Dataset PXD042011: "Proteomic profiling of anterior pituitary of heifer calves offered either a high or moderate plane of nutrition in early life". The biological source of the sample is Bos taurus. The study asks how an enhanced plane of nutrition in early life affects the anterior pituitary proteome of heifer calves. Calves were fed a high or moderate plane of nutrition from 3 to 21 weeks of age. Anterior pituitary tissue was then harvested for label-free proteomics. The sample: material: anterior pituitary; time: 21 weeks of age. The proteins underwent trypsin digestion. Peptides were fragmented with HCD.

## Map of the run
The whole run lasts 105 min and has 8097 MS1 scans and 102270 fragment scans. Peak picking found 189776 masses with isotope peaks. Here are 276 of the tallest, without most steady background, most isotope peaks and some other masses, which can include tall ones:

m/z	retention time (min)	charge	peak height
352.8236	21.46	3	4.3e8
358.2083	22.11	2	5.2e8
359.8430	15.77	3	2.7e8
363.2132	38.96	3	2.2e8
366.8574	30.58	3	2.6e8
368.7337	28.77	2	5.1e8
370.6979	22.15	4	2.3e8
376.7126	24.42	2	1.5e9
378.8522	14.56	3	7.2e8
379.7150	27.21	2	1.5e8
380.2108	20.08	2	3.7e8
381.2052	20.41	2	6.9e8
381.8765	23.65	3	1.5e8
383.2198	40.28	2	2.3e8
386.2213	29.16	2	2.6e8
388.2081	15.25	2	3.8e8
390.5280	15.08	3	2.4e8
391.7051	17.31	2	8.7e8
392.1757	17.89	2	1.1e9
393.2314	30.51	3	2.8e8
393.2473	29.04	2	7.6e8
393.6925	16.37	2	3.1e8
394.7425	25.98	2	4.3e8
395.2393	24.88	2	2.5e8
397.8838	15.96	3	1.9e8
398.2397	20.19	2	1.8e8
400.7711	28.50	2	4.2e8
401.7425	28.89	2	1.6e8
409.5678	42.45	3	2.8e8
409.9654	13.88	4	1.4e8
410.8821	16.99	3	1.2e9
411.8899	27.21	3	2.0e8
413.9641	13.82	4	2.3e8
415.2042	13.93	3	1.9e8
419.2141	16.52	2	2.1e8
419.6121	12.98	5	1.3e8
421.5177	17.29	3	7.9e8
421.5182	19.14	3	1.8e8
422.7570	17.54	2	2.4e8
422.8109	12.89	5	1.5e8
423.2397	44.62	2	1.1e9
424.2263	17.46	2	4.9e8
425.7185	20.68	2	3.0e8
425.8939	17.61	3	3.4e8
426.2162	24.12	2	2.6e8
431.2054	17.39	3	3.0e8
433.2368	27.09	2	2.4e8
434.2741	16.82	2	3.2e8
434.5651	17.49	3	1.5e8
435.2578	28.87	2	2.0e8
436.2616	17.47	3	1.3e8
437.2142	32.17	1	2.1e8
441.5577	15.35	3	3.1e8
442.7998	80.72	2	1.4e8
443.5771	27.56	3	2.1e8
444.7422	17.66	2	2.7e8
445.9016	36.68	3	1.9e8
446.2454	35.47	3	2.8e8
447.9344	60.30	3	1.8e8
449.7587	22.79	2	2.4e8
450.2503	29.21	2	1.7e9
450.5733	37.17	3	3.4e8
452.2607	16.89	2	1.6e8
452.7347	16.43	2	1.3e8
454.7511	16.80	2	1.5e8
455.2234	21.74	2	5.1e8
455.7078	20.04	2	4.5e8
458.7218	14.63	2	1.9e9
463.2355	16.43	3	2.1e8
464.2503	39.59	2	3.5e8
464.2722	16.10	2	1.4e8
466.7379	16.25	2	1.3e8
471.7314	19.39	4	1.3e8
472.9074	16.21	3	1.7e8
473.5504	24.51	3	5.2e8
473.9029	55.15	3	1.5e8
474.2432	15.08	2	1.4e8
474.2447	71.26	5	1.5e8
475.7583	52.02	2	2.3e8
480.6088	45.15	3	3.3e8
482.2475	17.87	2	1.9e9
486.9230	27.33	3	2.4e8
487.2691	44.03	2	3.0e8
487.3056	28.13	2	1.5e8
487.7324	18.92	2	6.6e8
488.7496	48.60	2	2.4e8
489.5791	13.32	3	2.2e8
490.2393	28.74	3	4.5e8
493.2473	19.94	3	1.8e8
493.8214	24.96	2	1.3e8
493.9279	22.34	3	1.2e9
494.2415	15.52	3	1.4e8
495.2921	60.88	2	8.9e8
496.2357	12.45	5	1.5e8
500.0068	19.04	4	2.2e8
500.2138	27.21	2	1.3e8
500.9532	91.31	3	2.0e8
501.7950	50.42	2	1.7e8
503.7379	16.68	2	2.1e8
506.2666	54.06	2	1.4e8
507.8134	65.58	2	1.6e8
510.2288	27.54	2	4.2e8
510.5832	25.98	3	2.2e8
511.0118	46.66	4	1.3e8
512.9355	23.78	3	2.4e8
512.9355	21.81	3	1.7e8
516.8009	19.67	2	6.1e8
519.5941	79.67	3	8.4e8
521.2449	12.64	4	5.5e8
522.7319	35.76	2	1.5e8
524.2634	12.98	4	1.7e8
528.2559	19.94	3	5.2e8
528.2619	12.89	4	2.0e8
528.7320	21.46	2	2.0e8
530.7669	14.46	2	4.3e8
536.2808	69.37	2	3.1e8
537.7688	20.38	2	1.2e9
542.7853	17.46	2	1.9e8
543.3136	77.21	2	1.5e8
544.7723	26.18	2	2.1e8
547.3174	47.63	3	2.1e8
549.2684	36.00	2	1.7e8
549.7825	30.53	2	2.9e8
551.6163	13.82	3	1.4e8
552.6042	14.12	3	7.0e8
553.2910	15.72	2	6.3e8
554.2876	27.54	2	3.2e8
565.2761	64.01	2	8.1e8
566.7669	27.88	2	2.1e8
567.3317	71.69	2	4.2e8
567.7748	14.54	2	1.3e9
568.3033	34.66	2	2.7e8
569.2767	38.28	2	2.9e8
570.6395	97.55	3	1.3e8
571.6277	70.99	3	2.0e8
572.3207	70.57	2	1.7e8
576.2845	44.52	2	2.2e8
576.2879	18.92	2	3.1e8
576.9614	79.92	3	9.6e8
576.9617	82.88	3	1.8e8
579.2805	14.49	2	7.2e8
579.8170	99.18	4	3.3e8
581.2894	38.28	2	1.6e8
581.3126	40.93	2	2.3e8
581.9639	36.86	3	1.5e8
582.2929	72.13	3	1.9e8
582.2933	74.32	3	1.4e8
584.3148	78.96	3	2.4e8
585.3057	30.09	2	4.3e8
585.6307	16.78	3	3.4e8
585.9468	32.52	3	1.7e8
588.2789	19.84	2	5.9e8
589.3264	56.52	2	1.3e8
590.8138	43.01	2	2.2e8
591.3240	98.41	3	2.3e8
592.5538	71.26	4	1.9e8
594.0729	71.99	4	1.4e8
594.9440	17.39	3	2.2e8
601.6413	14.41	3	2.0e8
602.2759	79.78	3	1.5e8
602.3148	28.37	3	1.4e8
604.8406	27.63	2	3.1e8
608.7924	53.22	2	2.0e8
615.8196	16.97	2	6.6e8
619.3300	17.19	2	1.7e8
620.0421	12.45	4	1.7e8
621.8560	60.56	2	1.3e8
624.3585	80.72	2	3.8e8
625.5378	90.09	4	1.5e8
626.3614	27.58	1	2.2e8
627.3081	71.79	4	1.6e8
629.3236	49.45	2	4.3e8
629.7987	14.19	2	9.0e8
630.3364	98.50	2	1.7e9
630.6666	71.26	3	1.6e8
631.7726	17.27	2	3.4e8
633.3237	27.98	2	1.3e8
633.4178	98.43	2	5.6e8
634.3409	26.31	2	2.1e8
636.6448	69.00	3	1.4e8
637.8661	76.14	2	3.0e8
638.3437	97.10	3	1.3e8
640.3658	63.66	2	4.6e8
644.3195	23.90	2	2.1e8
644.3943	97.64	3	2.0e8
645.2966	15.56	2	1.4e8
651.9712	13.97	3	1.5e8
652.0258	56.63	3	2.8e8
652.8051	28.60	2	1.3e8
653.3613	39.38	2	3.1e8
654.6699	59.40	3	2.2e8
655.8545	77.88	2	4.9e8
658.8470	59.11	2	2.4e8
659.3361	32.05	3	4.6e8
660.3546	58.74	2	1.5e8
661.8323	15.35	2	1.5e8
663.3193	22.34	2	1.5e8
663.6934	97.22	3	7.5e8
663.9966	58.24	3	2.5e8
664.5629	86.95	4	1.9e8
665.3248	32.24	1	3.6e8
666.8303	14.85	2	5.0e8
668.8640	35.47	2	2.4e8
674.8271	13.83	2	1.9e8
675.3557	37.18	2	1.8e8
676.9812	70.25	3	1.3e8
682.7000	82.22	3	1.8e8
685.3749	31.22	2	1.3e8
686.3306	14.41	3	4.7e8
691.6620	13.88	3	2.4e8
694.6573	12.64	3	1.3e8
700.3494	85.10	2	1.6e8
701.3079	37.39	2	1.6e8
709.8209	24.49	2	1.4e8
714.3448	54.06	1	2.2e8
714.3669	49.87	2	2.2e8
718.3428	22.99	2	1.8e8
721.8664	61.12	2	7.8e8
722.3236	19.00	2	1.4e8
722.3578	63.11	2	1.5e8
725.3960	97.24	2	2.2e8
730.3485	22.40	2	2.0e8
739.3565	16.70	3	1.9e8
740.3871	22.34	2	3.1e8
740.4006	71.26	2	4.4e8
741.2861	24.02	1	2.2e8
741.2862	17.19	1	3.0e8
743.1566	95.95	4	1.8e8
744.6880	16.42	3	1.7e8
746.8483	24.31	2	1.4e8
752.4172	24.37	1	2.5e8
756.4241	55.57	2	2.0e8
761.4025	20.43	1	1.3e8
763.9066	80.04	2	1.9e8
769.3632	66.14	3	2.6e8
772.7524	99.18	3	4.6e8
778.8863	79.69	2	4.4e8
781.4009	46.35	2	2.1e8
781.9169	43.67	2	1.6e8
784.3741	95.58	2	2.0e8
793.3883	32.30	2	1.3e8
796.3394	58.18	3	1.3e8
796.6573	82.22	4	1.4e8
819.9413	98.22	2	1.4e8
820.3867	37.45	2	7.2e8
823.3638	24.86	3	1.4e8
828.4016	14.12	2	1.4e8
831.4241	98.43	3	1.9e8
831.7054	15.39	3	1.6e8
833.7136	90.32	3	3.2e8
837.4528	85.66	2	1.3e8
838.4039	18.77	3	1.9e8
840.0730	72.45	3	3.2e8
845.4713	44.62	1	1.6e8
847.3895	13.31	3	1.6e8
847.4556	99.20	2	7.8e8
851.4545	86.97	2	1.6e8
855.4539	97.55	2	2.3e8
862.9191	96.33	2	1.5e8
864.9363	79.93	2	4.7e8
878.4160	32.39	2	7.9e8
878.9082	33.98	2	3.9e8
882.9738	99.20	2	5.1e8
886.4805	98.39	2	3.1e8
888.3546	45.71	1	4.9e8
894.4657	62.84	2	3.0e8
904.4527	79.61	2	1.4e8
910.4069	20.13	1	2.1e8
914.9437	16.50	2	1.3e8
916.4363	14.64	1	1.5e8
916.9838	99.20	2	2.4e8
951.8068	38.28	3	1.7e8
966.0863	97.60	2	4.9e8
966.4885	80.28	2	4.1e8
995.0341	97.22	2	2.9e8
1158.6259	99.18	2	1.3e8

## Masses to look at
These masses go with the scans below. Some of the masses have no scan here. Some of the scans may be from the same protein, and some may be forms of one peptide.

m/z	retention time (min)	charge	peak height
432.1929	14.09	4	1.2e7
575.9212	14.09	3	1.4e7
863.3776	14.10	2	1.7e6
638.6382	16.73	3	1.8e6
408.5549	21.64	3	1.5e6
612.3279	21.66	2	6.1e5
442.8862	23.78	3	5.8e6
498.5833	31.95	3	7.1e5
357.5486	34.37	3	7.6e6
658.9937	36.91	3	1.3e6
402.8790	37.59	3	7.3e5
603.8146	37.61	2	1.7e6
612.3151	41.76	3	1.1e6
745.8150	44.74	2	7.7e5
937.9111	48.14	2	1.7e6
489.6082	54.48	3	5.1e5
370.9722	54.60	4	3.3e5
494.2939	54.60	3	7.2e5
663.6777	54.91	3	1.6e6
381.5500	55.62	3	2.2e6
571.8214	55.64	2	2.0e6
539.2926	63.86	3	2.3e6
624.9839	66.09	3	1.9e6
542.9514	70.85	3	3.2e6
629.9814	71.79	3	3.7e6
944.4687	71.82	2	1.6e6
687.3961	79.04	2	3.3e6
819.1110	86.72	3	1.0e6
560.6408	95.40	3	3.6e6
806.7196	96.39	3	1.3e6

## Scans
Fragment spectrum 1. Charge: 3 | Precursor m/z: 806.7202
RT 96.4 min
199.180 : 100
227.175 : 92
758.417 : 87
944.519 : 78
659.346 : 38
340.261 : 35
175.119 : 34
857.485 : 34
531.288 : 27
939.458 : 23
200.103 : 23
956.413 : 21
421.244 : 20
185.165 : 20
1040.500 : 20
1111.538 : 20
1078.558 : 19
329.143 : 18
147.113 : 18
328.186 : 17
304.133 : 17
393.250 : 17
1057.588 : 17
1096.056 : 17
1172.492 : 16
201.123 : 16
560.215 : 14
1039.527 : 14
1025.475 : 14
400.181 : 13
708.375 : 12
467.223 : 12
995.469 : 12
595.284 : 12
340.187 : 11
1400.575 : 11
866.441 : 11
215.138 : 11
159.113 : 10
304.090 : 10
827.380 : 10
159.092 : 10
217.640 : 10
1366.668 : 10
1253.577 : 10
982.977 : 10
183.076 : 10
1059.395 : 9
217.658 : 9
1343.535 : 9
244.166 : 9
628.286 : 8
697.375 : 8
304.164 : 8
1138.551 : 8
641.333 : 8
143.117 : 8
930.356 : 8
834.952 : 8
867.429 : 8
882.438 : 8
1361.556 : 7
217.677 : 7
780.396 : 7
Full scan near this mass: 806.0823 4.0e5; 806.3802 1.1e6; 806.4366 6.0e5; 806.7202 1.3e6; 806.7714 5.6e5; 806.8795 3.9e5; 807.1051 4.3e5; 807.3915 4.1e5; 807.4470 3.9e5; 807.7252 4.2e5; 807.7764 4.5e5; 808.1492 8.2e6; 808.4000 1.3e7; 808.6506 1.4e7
Peak labels: no assignments
Potential peptides: not identified

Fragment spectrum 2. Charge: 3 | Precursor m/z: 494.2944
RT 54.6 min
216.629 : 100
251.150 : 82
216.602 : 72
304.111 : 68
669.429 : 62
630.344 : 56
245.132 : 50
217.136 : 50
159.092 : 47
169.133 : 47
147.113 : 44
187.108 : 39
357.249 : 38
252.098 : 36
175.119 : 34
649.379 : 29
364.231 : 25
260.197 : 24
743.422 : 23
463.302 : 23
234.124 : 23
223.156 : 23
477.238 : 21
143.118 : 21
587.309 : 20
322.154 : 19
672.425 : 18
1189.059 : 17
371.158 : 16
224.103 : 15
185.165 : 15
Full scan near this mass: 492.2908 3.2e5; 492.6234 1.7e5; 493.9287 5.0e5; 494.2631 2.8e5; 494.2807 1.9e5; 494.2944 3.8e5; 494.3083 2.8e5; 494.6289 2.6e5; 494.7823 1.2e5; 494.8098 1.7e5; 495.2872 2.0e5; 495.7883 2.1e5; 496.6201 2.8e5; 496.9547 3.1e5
Peak labels: 147.113 y1+ | 260.197 y2+ | 357.249 y3+ | 669.429 y6+ | 251.150 b2+ | 364.231 b3+ | 463.302 b4+ | 649.379 b5+ | 223.156 a2+ | 159.092 immonium W
Potential peptides:
1. IHLVWYPSKPLK	0.99
From: Retinoic acid receptor responder (Tazarotene induced) 1 (RARRES1, Q0P5D6)

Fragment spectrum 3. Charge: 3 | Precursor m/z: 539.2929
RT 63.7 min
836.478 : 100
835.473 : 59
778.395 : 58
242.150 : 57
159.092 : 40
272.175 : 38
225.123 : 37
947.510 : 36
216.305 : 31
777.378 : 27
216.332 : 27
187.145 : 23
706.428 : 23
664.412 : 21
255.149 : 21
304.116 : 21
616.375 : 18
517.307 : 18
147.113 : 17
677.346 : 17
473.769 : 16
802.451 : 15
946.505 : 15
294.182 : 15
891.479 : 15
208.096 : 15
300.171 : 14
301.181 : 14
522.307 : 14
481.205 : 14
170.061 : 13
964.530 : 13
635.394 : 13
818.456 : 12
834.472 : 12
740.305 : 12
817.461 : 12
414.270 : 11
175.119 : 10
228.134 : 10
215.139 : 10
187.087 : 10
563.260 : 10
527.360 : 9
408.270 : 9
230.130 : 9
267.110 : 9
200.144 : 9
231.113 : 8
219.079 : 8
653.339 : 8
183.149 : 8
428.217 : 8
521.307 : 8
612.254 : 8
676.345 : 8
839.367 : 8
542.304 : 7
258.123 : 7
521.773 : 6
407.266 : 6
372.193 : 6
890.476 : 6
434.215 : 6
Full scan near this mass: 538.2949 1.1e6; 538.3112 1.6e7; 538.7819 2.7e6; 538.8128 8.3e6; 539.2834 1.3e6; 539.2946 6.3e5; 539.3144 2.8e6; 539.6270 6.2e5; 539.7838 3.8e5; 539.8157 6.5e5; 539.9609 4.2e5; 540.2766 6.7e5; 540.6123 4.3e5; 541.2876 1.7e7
Peak labels: 147.113 y1+ | 301.181 y3+ | 414.270 y4+ | 527.360 y5+ | 664.412 y6+ | 267.110 b2+ | 481.205 b4+ | 612.254 b5+ | 740.305 b6+ | 839.367 b7+
Potential peptides:
1. HEVDMQVLHLLGPK	0.90
From: Glutamine--tRNA ligase (QARS1, Q3MHH4)
Probable second peptide in the scan: WLTLEVC[Carbamidomethyl]R [z=2] - 175.119 y1+ | 300.171 b2+ | 434.215 y3+ | 563.260 y4+ | 676.345 y5+ | 890.476 y7+

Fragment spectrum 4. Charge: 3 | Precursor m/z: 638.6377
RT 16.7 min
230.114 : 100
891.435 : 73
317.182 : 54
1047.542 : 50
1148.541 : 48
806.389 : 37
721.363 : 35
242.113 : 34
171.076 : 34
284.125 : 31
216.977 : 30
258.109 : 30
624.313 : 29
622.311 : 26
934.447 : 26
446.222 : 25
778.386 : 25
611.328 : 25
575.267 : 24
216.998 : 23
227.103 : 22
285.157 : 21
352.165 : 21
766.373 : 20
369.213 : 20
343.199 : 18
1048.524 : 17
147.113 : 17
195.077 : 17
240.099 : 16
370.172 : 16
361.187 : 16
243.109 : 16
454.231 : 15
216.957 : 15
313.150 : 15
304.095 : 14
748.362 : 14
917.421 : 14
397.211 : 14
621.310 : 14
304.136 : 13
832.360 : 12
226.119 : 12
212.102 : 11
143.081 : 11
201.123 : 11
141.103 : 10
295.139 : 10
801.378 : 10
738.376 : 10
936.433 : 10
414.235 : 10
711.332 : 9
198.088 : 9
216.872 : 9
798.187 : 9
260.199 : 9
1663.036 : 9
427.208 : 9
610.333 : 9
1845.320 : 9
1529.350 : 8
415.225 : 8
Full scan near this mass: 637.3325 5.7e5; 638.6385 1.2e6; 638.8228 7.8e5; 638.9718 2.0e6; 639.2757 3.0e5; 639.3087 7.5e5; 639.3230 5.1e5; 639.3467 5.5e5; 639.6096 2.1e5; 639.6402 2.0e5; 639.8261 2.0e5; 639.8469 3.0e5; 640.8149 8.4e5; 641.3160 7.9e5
Peak labels: 147.113 y1+ | 317.182 y3+ | 624.313 y6+ | 721.363 y7+ | 361.187 y7++ | 778.386 y8+ | 891.435 y9+ | 446.222 y9++ | 1148.541 y12+ | 801.378 y17++ | 242.113 b3+ | 313.150 b4+ | 370.172 b5+ | 766.373 b9+ | 936.433 b11+ | 622.311 y13-H2O++ | 295.139 b4-H2O+ | 352.165 b5-H2O+ | 748.362 b9-H2O+ | 285.157 a4+ | 738.376 a9+ | 226.119 int GPA | 240.099 int P[Oxidation]GS-H2O | 258.109 int P[Oxidation]GS | 284.125 int GPE | 397.211 int PEGL
Potential peptides:
1. SGPAGPEGLP[Oxidation]GSP[Oxidation]GPP[Oxidation]GHP[Oxidation]GK	0.70
2. something unlisted	0.30
From: Collagen type IV alpha 3 chain (COL4A3, F1MZU6), if the peptide is right

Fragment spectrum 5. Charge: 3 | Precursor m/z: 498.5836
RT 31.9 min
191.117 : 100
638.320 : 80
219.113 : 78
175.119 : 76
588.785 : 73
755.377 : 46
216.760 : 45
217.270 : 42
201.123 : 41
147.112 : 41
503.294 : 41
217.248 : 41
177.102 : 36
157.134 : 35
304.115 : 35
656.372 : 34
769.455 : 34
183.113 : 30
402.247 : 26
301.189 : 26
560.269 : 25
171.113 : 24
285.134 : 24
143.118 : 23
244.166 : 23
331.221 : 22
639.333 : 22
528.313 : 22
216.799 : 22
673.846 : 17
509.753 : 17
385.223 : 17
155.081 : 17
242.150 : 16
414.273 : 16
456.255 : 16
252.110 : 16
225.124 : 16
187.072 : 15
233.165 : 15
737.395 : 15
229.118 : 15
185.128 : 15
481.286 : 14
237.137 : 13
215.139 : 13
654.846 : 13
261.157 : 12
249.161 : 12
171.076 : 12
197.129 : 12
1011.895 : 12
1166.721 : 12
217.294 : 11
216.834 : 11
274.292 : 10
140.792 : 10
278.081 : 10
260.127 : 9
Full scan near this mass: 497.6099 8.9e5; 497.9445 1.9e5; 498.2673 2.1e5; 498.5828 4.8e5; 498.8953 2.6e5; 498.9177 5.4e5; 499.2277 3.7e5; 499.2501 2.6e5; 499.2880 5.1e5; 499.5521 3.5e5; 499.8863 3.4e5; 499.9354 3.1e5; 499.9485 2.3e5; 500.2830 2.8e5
Peak labels: 175.119 y1+ | 331.221 y2+ | 509.753 y9++ | 560.269 y10++ | 588.785 y11++ | 638.320 y12++ | 673.846 y13++ | 219.113 b2+ | 191.117 a2+
Potential peptides:
1. FAVGTSGLGDEERR	0.99
From: Hexosyltransferase (B3GALT6, F1MVH6)

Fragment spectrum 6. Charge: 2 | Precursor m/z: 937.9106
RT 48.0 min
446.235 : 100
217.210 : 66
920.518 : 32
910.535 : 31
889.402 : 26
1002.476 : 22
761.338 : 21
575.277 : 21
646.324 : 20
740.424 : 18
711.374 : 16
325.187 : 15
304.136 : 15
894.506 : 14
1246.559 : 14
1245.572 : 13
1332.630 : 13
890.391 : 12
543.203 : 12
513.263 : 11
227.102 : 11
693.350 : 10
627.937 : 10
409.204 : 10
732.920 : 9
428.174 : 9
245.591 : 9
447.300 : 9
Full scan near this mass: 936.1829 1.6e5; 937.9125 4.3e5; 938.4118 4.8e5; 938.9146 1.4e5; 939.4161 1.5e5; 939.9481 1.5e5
Peak labels: 446.235 y4+ | 575.277 y5+ | 646.324 y6+ | 761.338 y7+ | 889.402 y8+ | 1002.476 y9+ | 1245.572 y11+ | 1332.630 y12+ | 428.174 b5+ | 543.203 b6+ | 227.102 int PE
Potential peptides:
1. SGGPEDSGWLQDAEPSSR	0.99
From: Retinoic acid receptor responder (Tazarotene induced) 1 (RARRES1, Q0P5D6)

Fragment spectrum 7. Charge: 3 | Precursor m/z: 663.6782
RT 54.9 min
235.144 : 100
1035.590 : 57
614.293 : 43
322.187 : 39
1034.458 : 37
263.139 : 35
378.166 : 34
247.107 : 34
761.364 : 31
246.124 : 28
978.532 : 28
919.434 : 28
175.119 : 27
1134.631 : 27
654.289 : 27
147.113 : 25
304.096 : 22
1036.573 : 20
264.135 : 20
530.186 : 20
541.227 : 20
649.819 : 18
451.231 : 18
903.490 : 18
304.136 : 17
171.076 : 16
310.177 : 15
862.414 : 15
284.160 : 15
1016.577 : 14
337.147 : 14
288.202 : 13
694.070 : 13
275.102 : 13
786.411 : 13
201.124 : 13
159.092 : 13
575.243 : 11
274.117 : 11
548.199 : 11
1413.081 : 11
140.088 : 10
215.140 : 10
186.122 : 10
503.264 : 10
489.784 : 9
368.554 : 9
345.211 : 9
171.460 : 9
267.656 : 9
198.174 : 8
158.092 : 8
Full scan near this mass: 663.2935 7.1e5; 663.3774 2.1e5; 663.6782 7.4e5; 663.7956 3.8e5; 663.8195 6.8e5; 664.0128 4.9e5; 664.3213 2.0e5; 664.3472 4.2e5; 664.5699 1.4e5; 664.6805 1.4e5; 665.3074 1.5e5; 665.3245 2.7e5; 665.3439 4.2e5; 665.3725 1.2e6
Peak labels: 175.119 y1+ | 288.202 y2+ | 978.532 y8+ | 489.784 y8++ | 1134.631 y10+ | 263.139 b2+ | 378.166 b3+ | 158.092 y1-NH3+ | 235.144 a2+
Potential peptides:
1. YVDLGGSYVGPTQNHILR	0.90
From: Amine oxidase [flavin-containing] B (MAOB, P56560)

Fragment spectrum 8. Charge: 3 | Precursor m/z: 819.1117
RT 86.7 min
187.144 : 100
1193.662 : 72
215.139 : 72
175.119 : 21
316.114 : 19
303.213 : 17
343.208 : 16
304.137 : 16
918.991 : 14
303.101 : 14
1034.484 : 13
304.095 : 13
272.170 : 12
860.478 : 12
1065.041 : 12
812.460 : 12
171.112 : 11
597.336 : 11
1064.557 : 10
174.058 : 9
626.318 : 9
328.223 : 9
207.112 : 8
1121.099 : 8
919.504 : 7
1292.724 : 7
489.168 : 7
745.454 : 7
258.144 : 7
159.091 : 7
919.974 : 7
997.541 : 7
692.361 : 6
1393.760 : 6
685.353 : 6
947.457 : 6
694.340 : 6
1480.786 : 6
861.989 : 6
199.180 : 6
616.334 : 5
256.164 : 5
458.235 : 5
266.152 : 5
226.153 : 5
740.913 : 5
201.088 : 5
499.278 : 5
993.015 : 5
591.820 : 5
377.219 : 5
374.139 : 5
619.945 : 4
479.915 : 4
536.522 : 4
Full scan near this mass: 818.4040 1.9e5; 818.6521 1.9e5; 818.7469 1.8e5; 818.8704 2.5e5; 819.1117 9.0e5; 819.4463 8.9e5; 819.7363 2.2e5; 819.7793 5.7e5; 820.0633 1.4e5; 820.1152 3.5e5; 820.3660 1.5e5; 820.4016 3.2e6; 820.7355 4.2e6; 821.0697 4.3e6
Peak labels: 175.119 y1+ | 745.454 y7+ | 860.478 y8+ | 997.541 y9+ | 499.278 y9++ | 1193.662 y11+ | 597.336 y11++ | 1292.724 y12+ | 1393.760 y13+ | 1480.786 y14+ | 740.913 y14++ | 918.991 y18++ | 1064.557 y21++ | 1121.099 y22++ | 215.139 b2+ | 328.223 b3+ | 187.144 a2+ | 171.112 int IG | 258.144 int IGS
Potential peptides:
1. TIIGSFN[Deamidated]GALSTVPVHDLGSTVIR	0.85
2. something unlisted	0.15
From: Acetyl-CoA acetyltransferase 2 (ACAT2, Q17QI3)

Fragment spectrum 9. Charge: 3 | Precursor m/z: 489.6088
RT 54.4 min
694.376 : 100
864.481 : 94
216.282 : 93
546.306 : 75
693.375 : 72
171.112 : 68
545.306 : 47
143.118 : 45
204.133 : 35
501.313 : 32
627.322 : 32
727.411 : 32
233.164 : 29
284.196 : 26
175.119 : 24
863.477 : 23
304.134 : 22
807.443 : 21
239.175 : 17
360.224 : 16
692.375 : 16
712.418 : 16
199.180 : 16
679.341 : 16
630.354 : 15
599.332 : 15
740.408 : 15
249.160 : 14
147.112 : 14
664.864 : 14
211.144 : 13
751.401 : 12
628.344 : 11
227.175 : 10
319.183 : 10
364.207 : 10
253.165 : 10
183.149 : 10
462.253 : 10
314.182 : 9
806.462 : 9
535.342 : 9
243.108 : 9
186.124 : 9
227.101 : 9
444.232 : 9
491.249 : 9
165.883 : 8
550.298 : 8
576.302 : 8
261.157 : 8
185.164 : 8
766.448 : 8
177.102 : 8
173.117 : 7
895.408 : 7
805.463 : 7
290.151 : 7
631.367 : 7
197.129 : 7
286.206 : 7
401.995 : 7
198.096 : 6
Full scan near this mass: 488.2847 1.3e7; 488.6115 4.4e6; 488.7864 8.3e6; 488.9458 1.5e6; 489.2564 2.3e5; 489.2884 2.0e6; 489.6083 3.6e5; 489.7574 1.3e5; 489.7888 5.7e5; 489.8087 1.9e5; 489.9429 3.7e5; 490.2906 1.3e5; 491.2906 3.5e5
Peak labels: 175.119 y1+ | 173.117 y3++ | 501.313 y5+ | 630.354 y6+ | 727.411 y7+ | 364.207 y7++ | 627.322 b5+ | 740.408 b6+ | 462.253 b4-H2O+ | 599.332 a5+
Potential peptides:
1. ERPPFIPEGVVAR	0.90
From: Nucleolar GTP-binding protein 1 (GTPBP4, A0AAA9T915)

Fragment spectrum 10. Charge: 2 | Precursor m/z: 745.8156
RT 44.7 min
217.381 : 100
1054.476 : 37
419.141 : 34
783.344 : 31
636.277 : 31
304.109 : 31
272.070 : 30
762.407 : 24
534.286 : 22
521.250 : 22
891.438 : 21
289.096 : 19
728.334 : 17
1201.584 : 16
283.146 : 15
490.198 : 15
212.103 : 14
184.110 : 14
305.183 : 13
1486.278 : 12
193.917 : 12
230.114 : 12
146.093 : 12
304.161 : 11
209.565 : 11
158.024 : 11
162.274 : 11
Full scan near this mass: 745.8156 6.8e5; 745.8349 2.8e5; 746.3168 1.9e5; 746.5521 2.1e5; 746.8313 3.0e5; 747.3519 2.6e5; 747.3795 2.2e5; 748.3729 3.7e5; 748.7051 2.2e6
Peak labels: no assignments
Potential peptides: no reliable match

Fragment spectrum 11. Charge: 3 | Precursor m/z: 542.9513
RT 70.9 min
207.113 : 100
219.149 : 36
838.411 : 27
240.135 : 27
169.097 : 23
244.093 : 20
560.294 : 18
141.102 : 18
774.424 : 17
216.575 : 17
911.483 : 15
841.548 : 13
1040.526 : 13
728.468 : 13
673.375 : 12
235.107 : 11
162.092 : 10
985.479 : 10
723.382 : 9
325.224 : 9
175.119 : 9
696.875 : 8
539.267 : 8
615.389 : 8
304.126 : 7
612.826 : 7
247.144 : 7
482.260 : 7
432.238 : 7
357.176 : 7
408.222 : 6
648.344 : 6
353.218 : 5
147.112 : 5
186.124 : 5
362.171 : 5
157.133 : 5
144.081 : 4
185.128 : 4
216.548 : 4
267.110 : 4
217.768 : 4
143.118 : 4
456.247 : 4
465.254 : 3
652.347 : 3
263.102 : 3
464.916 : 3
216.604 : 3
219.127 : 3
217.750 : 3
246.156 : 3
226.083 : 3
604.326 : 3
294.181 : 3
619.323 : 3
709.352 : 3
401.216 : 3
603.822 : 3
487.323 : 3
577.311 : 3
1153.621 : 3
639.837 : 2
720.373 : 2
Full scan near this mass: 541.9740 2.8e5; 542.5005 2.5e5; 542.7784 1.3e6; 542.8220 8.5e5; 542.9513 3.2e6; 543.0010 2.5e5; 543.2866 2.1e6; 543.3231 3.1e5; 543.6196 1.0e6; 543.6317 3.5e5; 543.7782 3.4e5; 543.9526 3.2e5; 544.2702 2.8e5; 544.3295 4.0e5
Peak labels: 175.119 y1+ | 246.156 y2+ | 432.238 y3+ | 560.294 y4+ | 673.375 y5+ | 774.424 y6+ | 911.483 y7+ | 456.247 y7++ | 1040.526 y8+ | 1153.621 y9+ | 577.311 y9++ | 612.826 y10++ | 648.344 y11++ | 696.875 y12++ | 464.916 y12+++ | 235.107 b2+ | 603.822 y10-H2O++ | 639.837 y11-NH3++ | 207.113 a2+ | 240.135 int PAA | 353.218 int PAAI | 482.260 int PAAIE | 619.323 int PAAIEH | 465.254 y12+++ isotope | 604.326 y10-H2O++ isotope
Potential peptides:
1. SFPAAIEHTIQWAR	0.99
From: Ubiquitin-like modifier-activating enzyme 6 (UBA6, A4FV03)
Probable second peptide in the scan: VFDAIMNFK [z=2] - 147.112 y1+ | 247.144 b2+ | 294.181 y2+ | 362.171 b3+ | 408.222 y3+ | 539.267 y4+ | 652.347 y5+ | 723.382 y6+ | 838.411 y7+ | 985.479 y8+

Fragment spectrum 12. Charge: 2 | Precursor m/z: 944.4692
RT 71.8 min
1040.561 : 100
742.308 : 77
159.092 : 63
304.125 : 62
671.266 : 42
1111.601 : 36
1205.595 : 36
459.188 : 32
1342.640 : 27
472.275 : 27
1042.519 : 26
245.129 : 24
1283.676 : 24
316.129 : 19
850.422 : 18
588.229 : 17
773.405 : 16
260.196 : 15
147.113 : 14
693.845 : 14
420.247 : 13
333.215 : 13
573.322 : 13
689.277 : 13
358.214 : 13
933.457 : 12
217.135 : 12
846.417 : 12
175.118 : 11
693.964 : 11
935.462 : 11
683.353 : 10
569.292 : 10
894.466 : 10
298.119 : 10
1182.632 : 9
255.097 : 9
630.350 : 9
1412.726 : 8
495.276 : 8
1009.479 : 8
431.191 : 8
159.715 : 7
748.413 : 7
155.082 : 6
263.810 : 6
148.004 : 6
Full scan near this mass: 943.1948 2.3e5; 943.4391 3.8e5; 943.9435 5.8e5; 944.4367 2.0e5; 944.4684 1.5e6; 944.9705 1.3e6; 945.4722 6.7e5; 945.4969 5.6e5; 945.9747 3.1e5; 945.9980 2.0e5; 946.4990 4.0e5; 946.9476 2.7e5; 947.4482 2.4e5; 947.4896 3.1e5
Peak labels: 147.113 y1+ | 333.215 y3+ | 420.247 y4+ | 748.413 y7+ | 1042.519 y9+ | 1205.595 y10+ | 1342.640 y11+ | 850.422 y14++ | 683.353 b6+ | 846.417 b7+ | 1009.479 b8+ | 935.462 p-H2O++ | 358.214 int PFL
Potential peptides:
1. STPFLHYYMSQISSVK	0.99
From: Retinoic acid receptor responder (Tazarotene induced) 1 (RARRES1, Q0P5D6)

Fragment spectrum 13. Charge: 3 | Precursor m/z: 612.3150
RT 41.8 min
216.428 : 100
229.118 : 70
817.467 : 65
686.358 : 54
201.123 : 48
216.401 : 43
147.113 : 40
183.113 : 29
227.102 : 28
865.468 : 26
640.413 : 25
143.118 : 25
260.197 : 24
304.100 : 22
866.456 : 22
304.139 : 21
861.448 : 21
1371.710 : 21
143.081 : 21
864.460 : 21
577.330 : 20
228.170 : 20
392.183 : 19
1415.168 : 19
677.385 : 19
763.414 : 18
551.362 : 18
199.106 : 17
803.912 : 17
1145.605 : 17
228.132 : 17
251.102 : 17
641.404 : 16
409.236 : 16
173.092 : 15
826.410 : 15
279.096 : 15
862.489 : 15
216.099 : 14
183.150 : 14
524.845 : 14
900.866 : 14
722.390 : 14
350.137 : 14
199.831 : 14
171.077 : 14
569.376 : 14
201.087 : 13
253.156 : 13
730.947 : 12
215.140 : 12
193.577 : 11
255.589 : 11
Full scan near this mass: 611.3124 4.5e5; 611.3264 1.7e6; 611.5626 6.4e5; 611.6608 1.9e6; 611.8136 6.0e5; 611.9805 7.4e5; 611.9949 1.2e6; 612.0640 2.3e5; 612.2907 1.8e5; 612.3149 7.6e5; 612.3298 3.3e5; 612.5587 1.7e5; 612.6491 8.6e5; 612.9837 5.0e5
Peak labels: 147.113 y1+ | 260.197 y2+ | 577.330 y5+ | 1145.605 y9+ | 1371.710 y11+ | 686.358 y11++ | 229.118 b2+ | 392.183 b3+ | 201.123 a2+
Potential peptides:
1. IDYAPEFHQRPGYLK at M+1	0.99
From: YTH domain-containing family protein (YTHDC1, A0AAA9SXG0)

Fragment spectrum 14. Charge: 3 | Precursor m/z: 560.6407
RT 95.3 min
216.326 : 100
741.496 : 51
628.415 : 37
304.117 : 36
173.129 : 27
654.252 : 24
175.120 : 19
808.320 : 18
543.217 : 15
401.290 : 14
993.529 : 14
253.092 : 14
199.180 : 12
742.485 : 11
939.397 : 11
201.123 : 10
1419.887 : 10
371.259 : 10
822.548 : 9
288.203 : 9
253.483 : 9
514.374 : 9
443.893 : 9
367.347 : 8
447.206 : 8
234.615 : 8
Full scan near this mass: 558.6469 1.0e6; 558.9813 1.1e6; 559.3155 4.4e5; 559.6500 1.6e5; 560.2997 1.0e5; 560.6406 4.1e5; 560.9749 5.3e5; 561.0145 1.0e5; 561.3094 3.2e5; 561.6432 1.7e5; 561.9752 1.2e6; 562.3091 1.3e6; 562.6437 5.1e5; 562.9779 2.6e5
Peak labels: 175.120 y1+ | 288.203 y2+ | 401.290 y3+ | 514.374 y4+ | 628.415 y5+ | 741.496 y6+ | 371.259 y6++ | 253.092 b2+ | 654.252 b6+ | 808.320 b8-H2O+
Potential peptides:
1. HDTDGQATLLNLLLR	0.99
From: 26S proteasome non-ATPase regulatory subunit 3 (PSMD3, Q2KJ46)

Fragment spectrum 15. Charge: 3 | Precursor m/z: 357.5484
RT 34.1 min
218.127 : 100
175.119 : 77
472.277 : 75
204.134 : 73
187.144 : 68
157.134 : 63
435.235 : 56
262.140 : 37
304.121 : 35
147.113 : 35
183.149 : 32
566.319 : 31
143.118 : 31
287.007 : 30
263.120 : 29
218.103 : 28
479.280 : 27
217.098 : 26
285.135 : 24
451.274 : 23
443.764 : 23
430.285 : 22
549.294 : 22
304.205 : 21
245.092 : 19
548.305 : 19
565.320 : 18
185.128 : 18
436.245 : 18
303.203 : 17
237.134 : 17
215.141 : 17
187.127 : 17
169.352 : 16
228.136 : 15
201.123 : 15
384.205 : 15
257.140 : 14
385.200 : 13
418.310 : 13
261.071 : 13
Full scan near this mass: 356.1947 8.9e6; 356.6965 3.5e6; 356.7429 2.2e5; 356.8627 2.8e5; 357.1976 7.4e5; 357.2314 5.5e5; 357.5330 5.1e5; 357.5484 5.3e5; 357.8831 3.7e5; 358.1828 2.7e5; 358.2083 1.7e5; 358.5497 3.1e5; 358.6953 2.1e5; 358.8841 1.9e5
Peak labels: no assignments
Potential peptides: unassigned

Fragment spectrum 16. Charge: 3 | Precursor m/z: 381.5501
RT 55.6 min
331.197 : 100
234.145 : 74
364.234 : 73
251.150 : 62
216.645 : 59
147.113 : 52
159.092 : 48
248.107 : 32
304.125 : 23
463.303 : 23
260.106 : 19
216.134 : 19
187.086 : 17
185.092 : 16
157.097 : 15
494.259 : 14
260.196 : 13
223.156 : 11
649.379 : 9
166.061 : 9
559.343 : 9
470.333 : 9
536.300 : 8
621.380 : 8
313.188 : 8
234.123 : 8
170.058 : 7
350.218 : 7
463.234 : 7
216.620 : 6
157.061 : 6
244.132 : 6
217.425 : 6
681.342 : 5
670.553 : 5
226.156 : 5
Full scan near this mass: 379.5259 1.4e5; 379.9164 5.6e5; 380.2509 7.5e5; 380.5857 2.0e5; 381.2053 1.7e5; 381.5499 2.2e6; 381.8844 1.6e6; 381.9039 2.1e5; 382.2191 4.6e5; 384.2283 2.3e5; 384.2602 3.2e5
Against scan 2, this peptide measures about 338.23 Da lighter. Recurring here: that scan's b2+, b3+, b4+, b5+ and y1+. Shifted by that mass: scan 2's y6+ to 331.197 (y3+ here).
Peak labels: 147.113 y1+ | 234.145 y2+ | 331.197 y3+ | 494.259 y4+ | 251.150 b2+ | 364.234 b3+ | 463.303 b4+ | 649.379 b5+ | 216.134 y2-H2O+ | 313.188 y3-H2O+ | 157.097 y3-H2O++ | 223.156 a2+ | 185.092 int PS | 350.218 int HLV | 536.300 int HLVW | 159.092 immonium W
Potential peptides:
1. IHLVWYPSK	0.99
From: Retinoic acid receptor responder (Tazarotene induced) 1 (RARRES1, Q0P5D6)

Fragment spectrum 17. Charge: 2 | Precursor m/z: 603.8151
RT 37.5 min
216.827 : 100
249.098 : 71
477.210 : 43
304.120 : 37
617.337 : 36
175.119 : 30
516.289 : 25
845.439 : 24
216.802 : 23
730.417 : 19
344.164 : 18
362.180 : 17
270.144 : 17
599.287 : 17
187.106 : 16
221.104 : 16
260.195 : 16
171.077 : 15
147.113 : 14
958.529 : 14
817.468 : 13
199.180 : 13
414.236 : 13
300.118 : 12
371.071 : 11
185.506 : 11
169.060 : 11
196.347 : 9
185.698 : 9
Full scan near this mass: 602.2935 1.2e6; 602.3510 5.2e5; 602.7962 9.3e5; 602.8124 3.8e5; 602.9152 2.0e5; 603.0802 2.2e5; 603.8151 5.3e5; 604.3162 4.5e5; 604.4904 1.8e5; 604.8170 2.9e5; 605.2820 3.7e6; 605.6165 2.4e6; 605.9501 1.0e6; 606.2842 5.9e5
Peak labels: 175.119 y1+ | 516.289 y5+ | 617.337 y6+ | 730.417 y7+ | 845.439 y8+ | 958.529 y9+ | 249.098 b2+ | 362.180 b3+ | 477.210 b4+ | 221.104 a2+
Potential peptides:
1. [Gln->pyro-Glu]-QHLDITGGQVR	0.99
From: Glutamine--tRNA ligase (QARS1, Q3MHH4)

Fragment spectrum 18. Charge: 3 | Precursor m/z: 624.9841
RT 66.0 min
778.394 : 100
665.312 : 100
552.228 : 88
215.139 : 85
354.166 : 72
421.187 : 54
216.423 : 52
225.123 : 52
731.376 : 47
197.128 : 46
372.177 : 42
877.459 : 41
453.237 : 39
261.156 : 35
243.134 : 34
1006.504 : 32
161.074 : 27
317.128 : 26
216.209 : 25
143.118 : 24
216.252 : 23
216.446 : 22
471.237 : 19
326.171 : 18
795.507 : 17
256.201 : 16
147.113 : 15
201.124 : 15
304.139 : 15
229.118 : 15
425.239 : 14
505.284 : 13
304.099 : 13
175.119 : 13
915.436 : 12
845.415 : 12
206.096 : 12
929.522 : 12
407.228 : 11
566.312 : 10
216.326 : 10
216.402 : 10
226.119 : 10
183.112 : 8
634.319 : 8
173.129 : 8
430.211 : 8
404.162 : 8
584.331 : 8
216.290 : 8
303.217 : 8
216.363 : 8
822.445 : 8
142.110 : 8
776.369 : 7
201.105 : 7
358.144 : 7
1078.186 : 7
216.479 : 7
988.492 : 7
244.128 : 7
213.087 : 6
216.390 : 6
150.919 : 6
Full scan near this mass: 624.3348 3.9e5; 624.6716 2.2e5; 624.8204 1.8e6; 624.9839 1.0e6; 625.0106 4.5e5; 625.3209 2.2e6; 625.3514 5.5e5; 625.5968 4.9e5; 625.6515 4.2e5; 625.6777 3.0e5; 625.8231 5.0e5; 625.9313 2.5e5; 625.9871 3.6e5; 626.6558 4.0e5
Peak labels: 147.113 y1+ | 261.156 y2+ | 505.284 y4+ | 634.319 y5+ | 731.376 y6+ | 845.415 y7+ | 317.128 b2+ | 430.211 b3+ | 915.436 b7+ | 244.128 y2-NH3+ | 471.237 y8-NH3++ | 161.074 a1+
Potential peptides:
1. [Carbamidomethyl]-MQLKPMEINPEMLNK	0.75
2. something unlisted	0.25
From: Ubiquitin carboxyl-terminal hydrolase isozyme L1 (UCHL1, P23356), if the peptide is right

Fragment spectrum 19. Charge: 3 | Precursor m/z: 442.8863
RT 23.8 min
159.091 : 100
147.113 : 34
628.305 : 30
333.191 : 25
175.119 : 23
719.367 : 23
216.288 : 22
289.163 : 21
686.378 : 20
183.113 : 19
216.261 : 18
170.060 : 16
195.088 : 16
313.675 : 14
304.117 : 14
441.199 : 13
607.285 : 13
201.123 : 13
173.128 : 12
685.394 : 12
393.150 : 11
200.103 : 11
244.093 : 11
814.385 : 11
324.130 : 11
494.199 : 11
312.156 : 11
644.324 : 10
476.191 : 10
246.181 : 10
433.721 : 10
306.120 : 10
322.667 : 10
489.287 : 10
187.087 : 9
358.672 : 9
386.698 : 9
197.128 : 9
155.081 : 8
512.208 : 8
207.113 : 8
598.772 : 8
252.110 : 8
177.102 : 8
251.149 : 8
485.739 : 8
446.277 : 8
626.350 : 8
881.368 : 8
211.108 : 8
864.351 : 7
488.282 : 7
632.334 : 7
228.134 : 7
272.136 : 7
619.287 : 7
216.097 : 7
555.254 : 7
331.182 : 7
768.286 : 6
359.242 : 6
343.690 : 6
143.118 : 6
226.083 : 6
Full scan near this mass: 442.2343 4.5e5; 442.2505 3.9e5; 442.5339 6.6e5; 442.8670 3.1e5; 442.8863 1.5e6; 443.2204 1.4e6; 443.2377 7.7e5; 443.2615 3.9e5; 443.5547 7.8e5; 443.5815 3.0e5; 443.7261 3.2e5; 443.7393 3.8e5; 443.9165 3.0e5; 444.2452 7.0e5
Peak labels: 147.113 y1+ | 333.191 y2+ | 446.277 y3+ | 632.334 y5+ | 719.367 y6+ | 485.739 y8++ | 607.285 y10++ | 228.134 b2+ | 881.368 b8+ | 441.199 b8++ | 598.772 y10-NH3++ | 211.108 b2-NH3+ | 864.351 b8-NH3+ | 159.091 immonium W
Potential peptides:
1. LNENHSGELWK	0.99
From: Scaffold protein ILK (ILK, Q3SWY2)

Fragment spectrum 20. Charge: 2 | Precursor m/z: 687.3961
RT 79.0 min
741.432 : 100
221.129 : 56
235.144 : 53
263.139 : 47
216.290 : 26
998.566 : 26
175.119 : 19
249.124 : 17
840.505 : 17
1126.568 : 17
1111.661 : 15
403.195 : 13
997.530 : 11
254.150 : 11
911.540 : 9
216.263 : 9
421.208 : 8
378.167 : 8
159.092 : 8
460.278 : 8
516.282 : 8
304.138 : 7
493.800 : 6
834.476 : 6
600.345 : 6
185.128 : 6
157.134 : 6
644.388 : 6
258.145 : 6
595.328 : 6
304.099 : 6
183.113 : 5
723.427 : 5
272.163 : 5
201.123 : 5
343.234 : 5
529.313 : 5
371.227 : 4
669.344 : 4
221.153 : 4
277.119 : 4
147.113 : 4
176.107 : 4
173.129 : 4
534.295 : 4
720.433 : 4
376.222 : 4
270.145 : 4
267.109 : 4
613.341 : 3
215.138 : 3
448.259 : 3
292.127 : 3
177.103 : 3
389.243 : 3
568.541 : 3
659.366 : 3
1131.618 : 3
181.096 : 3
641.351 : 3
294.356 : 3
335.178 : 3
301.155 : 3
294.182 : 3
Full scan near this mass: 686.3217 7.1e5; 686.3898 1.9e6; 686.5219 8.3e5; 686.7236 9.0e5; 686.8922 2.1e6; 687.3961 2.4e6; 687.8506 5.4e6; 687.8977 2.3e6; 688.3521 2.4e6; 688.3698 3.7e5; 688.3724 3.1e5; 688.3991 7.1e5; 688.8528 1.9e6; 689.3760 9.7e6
Peak labels: 147.113 y1+ | 335.178 y3+ | 448.259 y4+ | 644.388 y6+ | 741.432 y7+ | 840.505 y8+ | 911.540 y9+ | 998.566 y10+ | 1111.661 y11+ | 263.139 b2+ | 376.222 b3+ | 534.295 b5+ | 516.282 b5-H2O+ | 235.144 a2+ | 173.129 int IS-CO | 183.113 int IS-H2O | 201.123 int IS | 254.150 int ISA-H2O | 258.145 int SAV | 272.163 int ISA | 294.182 int VPP | 371.227 int VISA | 595.328 int PPVLGM
Potential peptides:
1. YVISAVPPVLGMK	0.99
From: Amine oxidase [flavin-containing] B (MAOB, P56560)
Probable second peptide in the scan: TFEYNFLALEK [z=2] - 249.124 b2+ | 378.167 b3+ | 389.243 y3+ | 460.278 y4+ | 720.433 y6+ | 834.476 y7+

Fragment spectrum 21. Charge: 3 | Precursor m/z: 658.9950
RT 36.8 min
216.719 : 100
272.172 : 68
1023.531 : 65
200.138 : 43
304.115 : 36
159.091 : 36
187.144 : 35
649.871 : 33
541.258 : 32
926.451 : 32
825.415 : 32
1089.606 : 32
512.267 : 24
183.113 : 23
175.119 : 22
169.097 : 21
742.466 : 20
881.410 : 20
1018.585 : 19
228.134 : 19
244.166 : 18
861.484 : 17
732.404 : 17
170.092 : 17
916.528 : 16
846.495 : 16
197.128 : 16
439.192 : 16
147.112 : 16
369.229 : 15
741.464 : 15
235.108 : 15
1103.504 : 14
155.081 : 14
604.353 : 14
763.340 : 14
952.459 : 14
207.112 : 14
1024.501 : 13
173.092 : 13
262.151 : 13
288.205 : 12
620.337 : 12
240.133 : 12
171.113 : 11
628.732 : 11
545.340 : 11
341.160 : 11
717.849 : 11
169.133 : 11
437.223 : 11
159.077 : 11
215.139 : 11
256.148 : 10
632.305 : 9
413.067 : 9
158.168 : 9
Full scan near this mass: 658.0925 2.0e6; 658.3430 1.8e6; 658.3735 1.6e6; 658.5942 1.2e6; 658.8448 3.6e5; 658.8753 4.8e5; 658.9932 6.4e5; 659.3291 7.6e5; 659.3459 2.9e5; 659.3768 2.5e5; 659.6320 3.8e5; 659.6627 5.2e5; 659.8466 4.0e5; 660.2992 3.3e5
Peak labels: 147.112 y1+ | 244.166 y2+ | 825.415 y9+ | 926.451 y10+ | 1023.531 y11+ | 512.267 y11++ | 717.849 y15++ | 169.097 b2+ | 240.133 b3+ | 541.258 b6+ | 881.410 b9+ | 952.459 b10+ | 341.160 int PWG | 159.091 immonium W
Potential peptides:
1. PAASVDPWGAPTGAGTHSAPK	0.90
From: Epsin 2 (EPN2, A0A3Q1MSK9)

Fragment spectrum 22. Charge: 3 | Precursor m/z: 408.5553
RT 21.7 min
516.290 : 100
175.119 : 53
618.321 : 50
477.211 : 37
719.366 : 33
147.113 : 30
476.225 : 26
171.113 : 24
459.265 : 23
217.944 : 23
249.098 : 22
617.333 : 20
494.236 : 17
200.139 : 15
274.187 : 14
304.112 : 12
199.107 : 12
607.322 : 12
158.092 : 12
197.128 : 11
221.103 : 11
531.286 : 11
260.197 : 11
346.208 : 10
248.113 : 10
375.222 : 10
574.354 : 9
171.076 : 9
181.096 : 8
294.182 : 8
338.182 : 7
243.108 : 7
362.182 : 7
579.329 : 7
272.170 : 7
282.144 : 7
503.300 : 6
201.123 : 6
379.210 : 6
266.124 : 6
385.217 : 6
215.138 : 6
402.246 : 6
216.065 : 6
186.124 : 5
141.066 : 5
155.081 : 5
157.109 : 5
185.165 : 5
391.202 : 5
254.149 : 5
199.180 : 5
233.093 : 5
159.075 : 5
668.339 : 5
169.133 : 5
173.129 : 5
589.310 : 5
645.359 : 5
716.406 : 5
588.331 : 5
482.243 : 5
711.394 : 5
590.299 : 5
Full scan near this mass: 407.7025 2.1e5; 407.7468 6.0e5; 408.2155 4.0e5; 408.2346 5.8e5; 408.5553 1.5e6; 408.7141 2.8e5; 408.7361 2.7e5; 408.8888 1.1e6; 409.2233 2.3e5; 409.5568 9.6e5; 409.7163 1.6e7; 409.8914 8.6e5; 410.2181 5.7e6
Compared with scan 17, this peptide measures about 17.03 Da heavier. Shared peaks include scan 17's y1+, y5+ and y6+. Shifted by that mass: scan 17's b2+ to 266.124, b3+ to 379.210, b4+ to 494.236.
Peak labels: 175.119 y1+ | 274.187 y2+ | 402.246 y3+ | 459.265 y4+ | 516.290 y5+ | 617.333 y6+ | 266.124 b2+ | 379.210 b3+ | 494.236 b4+ | 607.322 b5+ | 157.109 y1-H2O+ | 158.092 y1-NH3+ | 385.217 y3-NH3+ | 248.113 b2-H2O+ | 249.098 b2-NH3+ | 362.182 b3-NH3+ | 476.225 b4-H2O+ | 477.211 b4-NH3+ | 589.310 b5-H2O+ | 590.299 b5-NH3+ | 579.329 a5+ | 141.066 int TG-H2O | 159.075 int TG | 197.128 int IT-H2O | 215.138 int IT | 243.108 int GGQ
Potential peptides:
1. QHLDITGGQVR	0.99
From: Glutamine--tRNA ligase (QARS1, Q3MHH4)

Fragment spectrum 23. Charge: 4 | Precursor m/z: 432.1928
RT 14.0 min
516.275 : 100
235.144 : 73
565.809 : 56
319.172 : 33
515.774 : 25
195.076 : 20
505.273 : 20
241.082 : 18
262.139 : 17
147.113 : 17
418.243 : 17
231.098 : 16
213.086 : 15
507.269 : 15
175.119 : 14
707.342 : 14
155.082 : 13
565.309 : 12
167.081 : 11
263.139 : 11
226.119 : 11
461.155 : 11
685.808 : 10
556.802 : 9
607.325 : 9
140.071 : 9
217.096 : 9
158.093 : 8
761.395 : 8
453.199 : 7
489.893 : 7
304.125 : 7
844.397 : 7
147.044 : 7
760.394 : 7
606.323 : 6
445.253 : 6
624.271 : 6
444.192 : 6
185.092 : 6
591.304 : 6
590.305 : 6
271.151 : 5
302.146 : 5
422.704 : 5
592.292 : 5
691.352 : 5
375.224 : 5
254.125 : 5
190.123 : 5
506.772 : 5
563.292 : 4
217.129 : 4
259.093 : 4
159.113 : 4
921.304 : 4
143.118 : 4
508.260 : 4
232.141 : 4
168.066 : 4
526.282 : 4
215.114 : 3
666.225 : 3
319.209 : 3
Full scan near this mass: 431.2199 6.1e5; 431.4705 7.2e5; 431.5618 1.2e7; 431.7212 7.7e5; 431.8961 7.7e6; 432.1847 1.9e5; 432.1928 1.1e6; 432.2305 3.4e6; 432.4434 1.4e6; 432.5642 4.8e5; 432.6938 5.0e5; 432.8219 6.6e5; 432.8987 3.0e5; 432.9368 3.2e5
Peak labels: 147.113 y1+ | 262.139 y2+ | 375.224 y3+ | 563.292 y5+ | 707.342 y7+ | 844.397 y8+ | 422.704 y8++ | 685.808 y14++ | 489.893 y15+++ | 259.093 b2+ | 241.082 b2-H2O+ | 231.098 a2+
Potential peptides:
1. EEPGASSSHHGSMGLDK	0.99
From: Multiple coagulation factor deficiency 2, ER cargo receptor complex subunit (MCFD2, A0A3Q1MFL2)

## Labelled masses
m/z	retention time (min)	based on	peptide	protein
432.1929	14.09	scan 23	EEPGASSSHHGSMGLDK	MCFD2
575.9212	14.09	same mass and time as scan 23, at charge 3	EEPGASSSHHGSMGLDK	MCFD2
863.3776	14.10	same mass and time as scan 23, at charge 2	EEPGASSSHHGSMGLDK	MCFD2
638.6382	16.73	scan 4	SGPAGPEGLP[Oxidation]GSP[Oxidation]GPP[Oxidation]GHP[Oxidation]GK (uncertain)	COL4A3, if the peptide is right
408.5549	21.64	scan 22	QHLDITGGQVR	QARS1
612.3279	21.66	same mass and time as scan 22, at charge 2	QHLDITGGQVR	QARS1
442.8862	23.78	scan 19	LNENHSGELWK	ILK
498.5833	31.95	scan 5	FAVGTSGLGDEERR	B3GALT6
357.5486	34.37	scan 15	unassigned	-
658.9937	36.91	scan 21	PAASVDPWGAPTGAGTHSAPK	EPN2
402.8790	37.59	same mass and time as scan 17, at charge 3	[Gln->pyro-Glu]-QHLDITGGQVR	QARS1
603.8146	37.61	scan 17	[Gln->pyro-Glu]-QHLDITGGQVR	QARS1
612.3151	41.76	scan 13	IDYAPEFHQRPGYLK at M+1	YTHDC1
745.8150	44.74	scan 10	unassigned	-
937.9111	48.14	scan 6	SGGPEDSGWLQDAEPSSR	RARRES1
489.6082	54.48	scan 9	ERPPFIPEGVVAR	GTPBP4
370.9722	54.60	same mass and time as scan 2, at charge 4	IHLVWYPSKPLK	RARRES1
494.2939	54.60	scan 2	IHLVWYPSKPLK	RARRES1
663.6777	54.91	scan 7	YVDLGGSYVGPTQNHILR	MAOB
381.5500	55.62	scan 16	IHLVWYPSK	RARRES1
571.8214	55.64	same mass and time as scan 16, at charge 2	IHLVWYPSK	RARRES1
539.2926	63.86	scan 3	HEVDMQVLHLLGPK	QARS1
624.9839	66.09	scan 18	[Carbamidomethyl]-MQLKPMEINPEMLNK (uncertain)	UCHL1, if the peptide is right
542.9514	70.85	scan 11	SFPAAIEHTIQWAR	UBA6
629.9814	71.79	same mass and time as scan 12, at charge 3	STPFLHYYMSQISSVK	RARRES1
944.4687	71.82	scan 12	STPFLHYYMSQISSVK	RARRES1
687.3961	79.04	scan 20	YVISAVPPVLGMK	MAOB
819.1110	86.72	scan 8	TIIGSFN[Deamidated]GALSTVPVHDLGSTVIR	ACAT2
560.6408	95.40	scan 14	HDTDGQATLLNLLLR	PSMD3
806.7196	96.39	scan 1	unassigned	-

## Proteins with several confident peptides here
- Scans 2, 6, 12 and 16: 4 peptides of Retinoic acid receptor responder (Tazarotene induced) 1 (RARRES1, Q0P5D6). These scans cover residues 39-56, 202-217 and 247-258 of its 289 residues.
- Scans 3, 17 and 22: 2 peptides of Glutamine--tRNA ligase (QARS1, Q3MHH4). These scans cover residues 167-180 and 255-265 of its 775 residues.
- Scans 7 and 20: 2 peptides of Amine oxidase [flavin-containing] B (MAOB, P56560). These scans cover residues 53-70 and 259-271 of its 520 residues.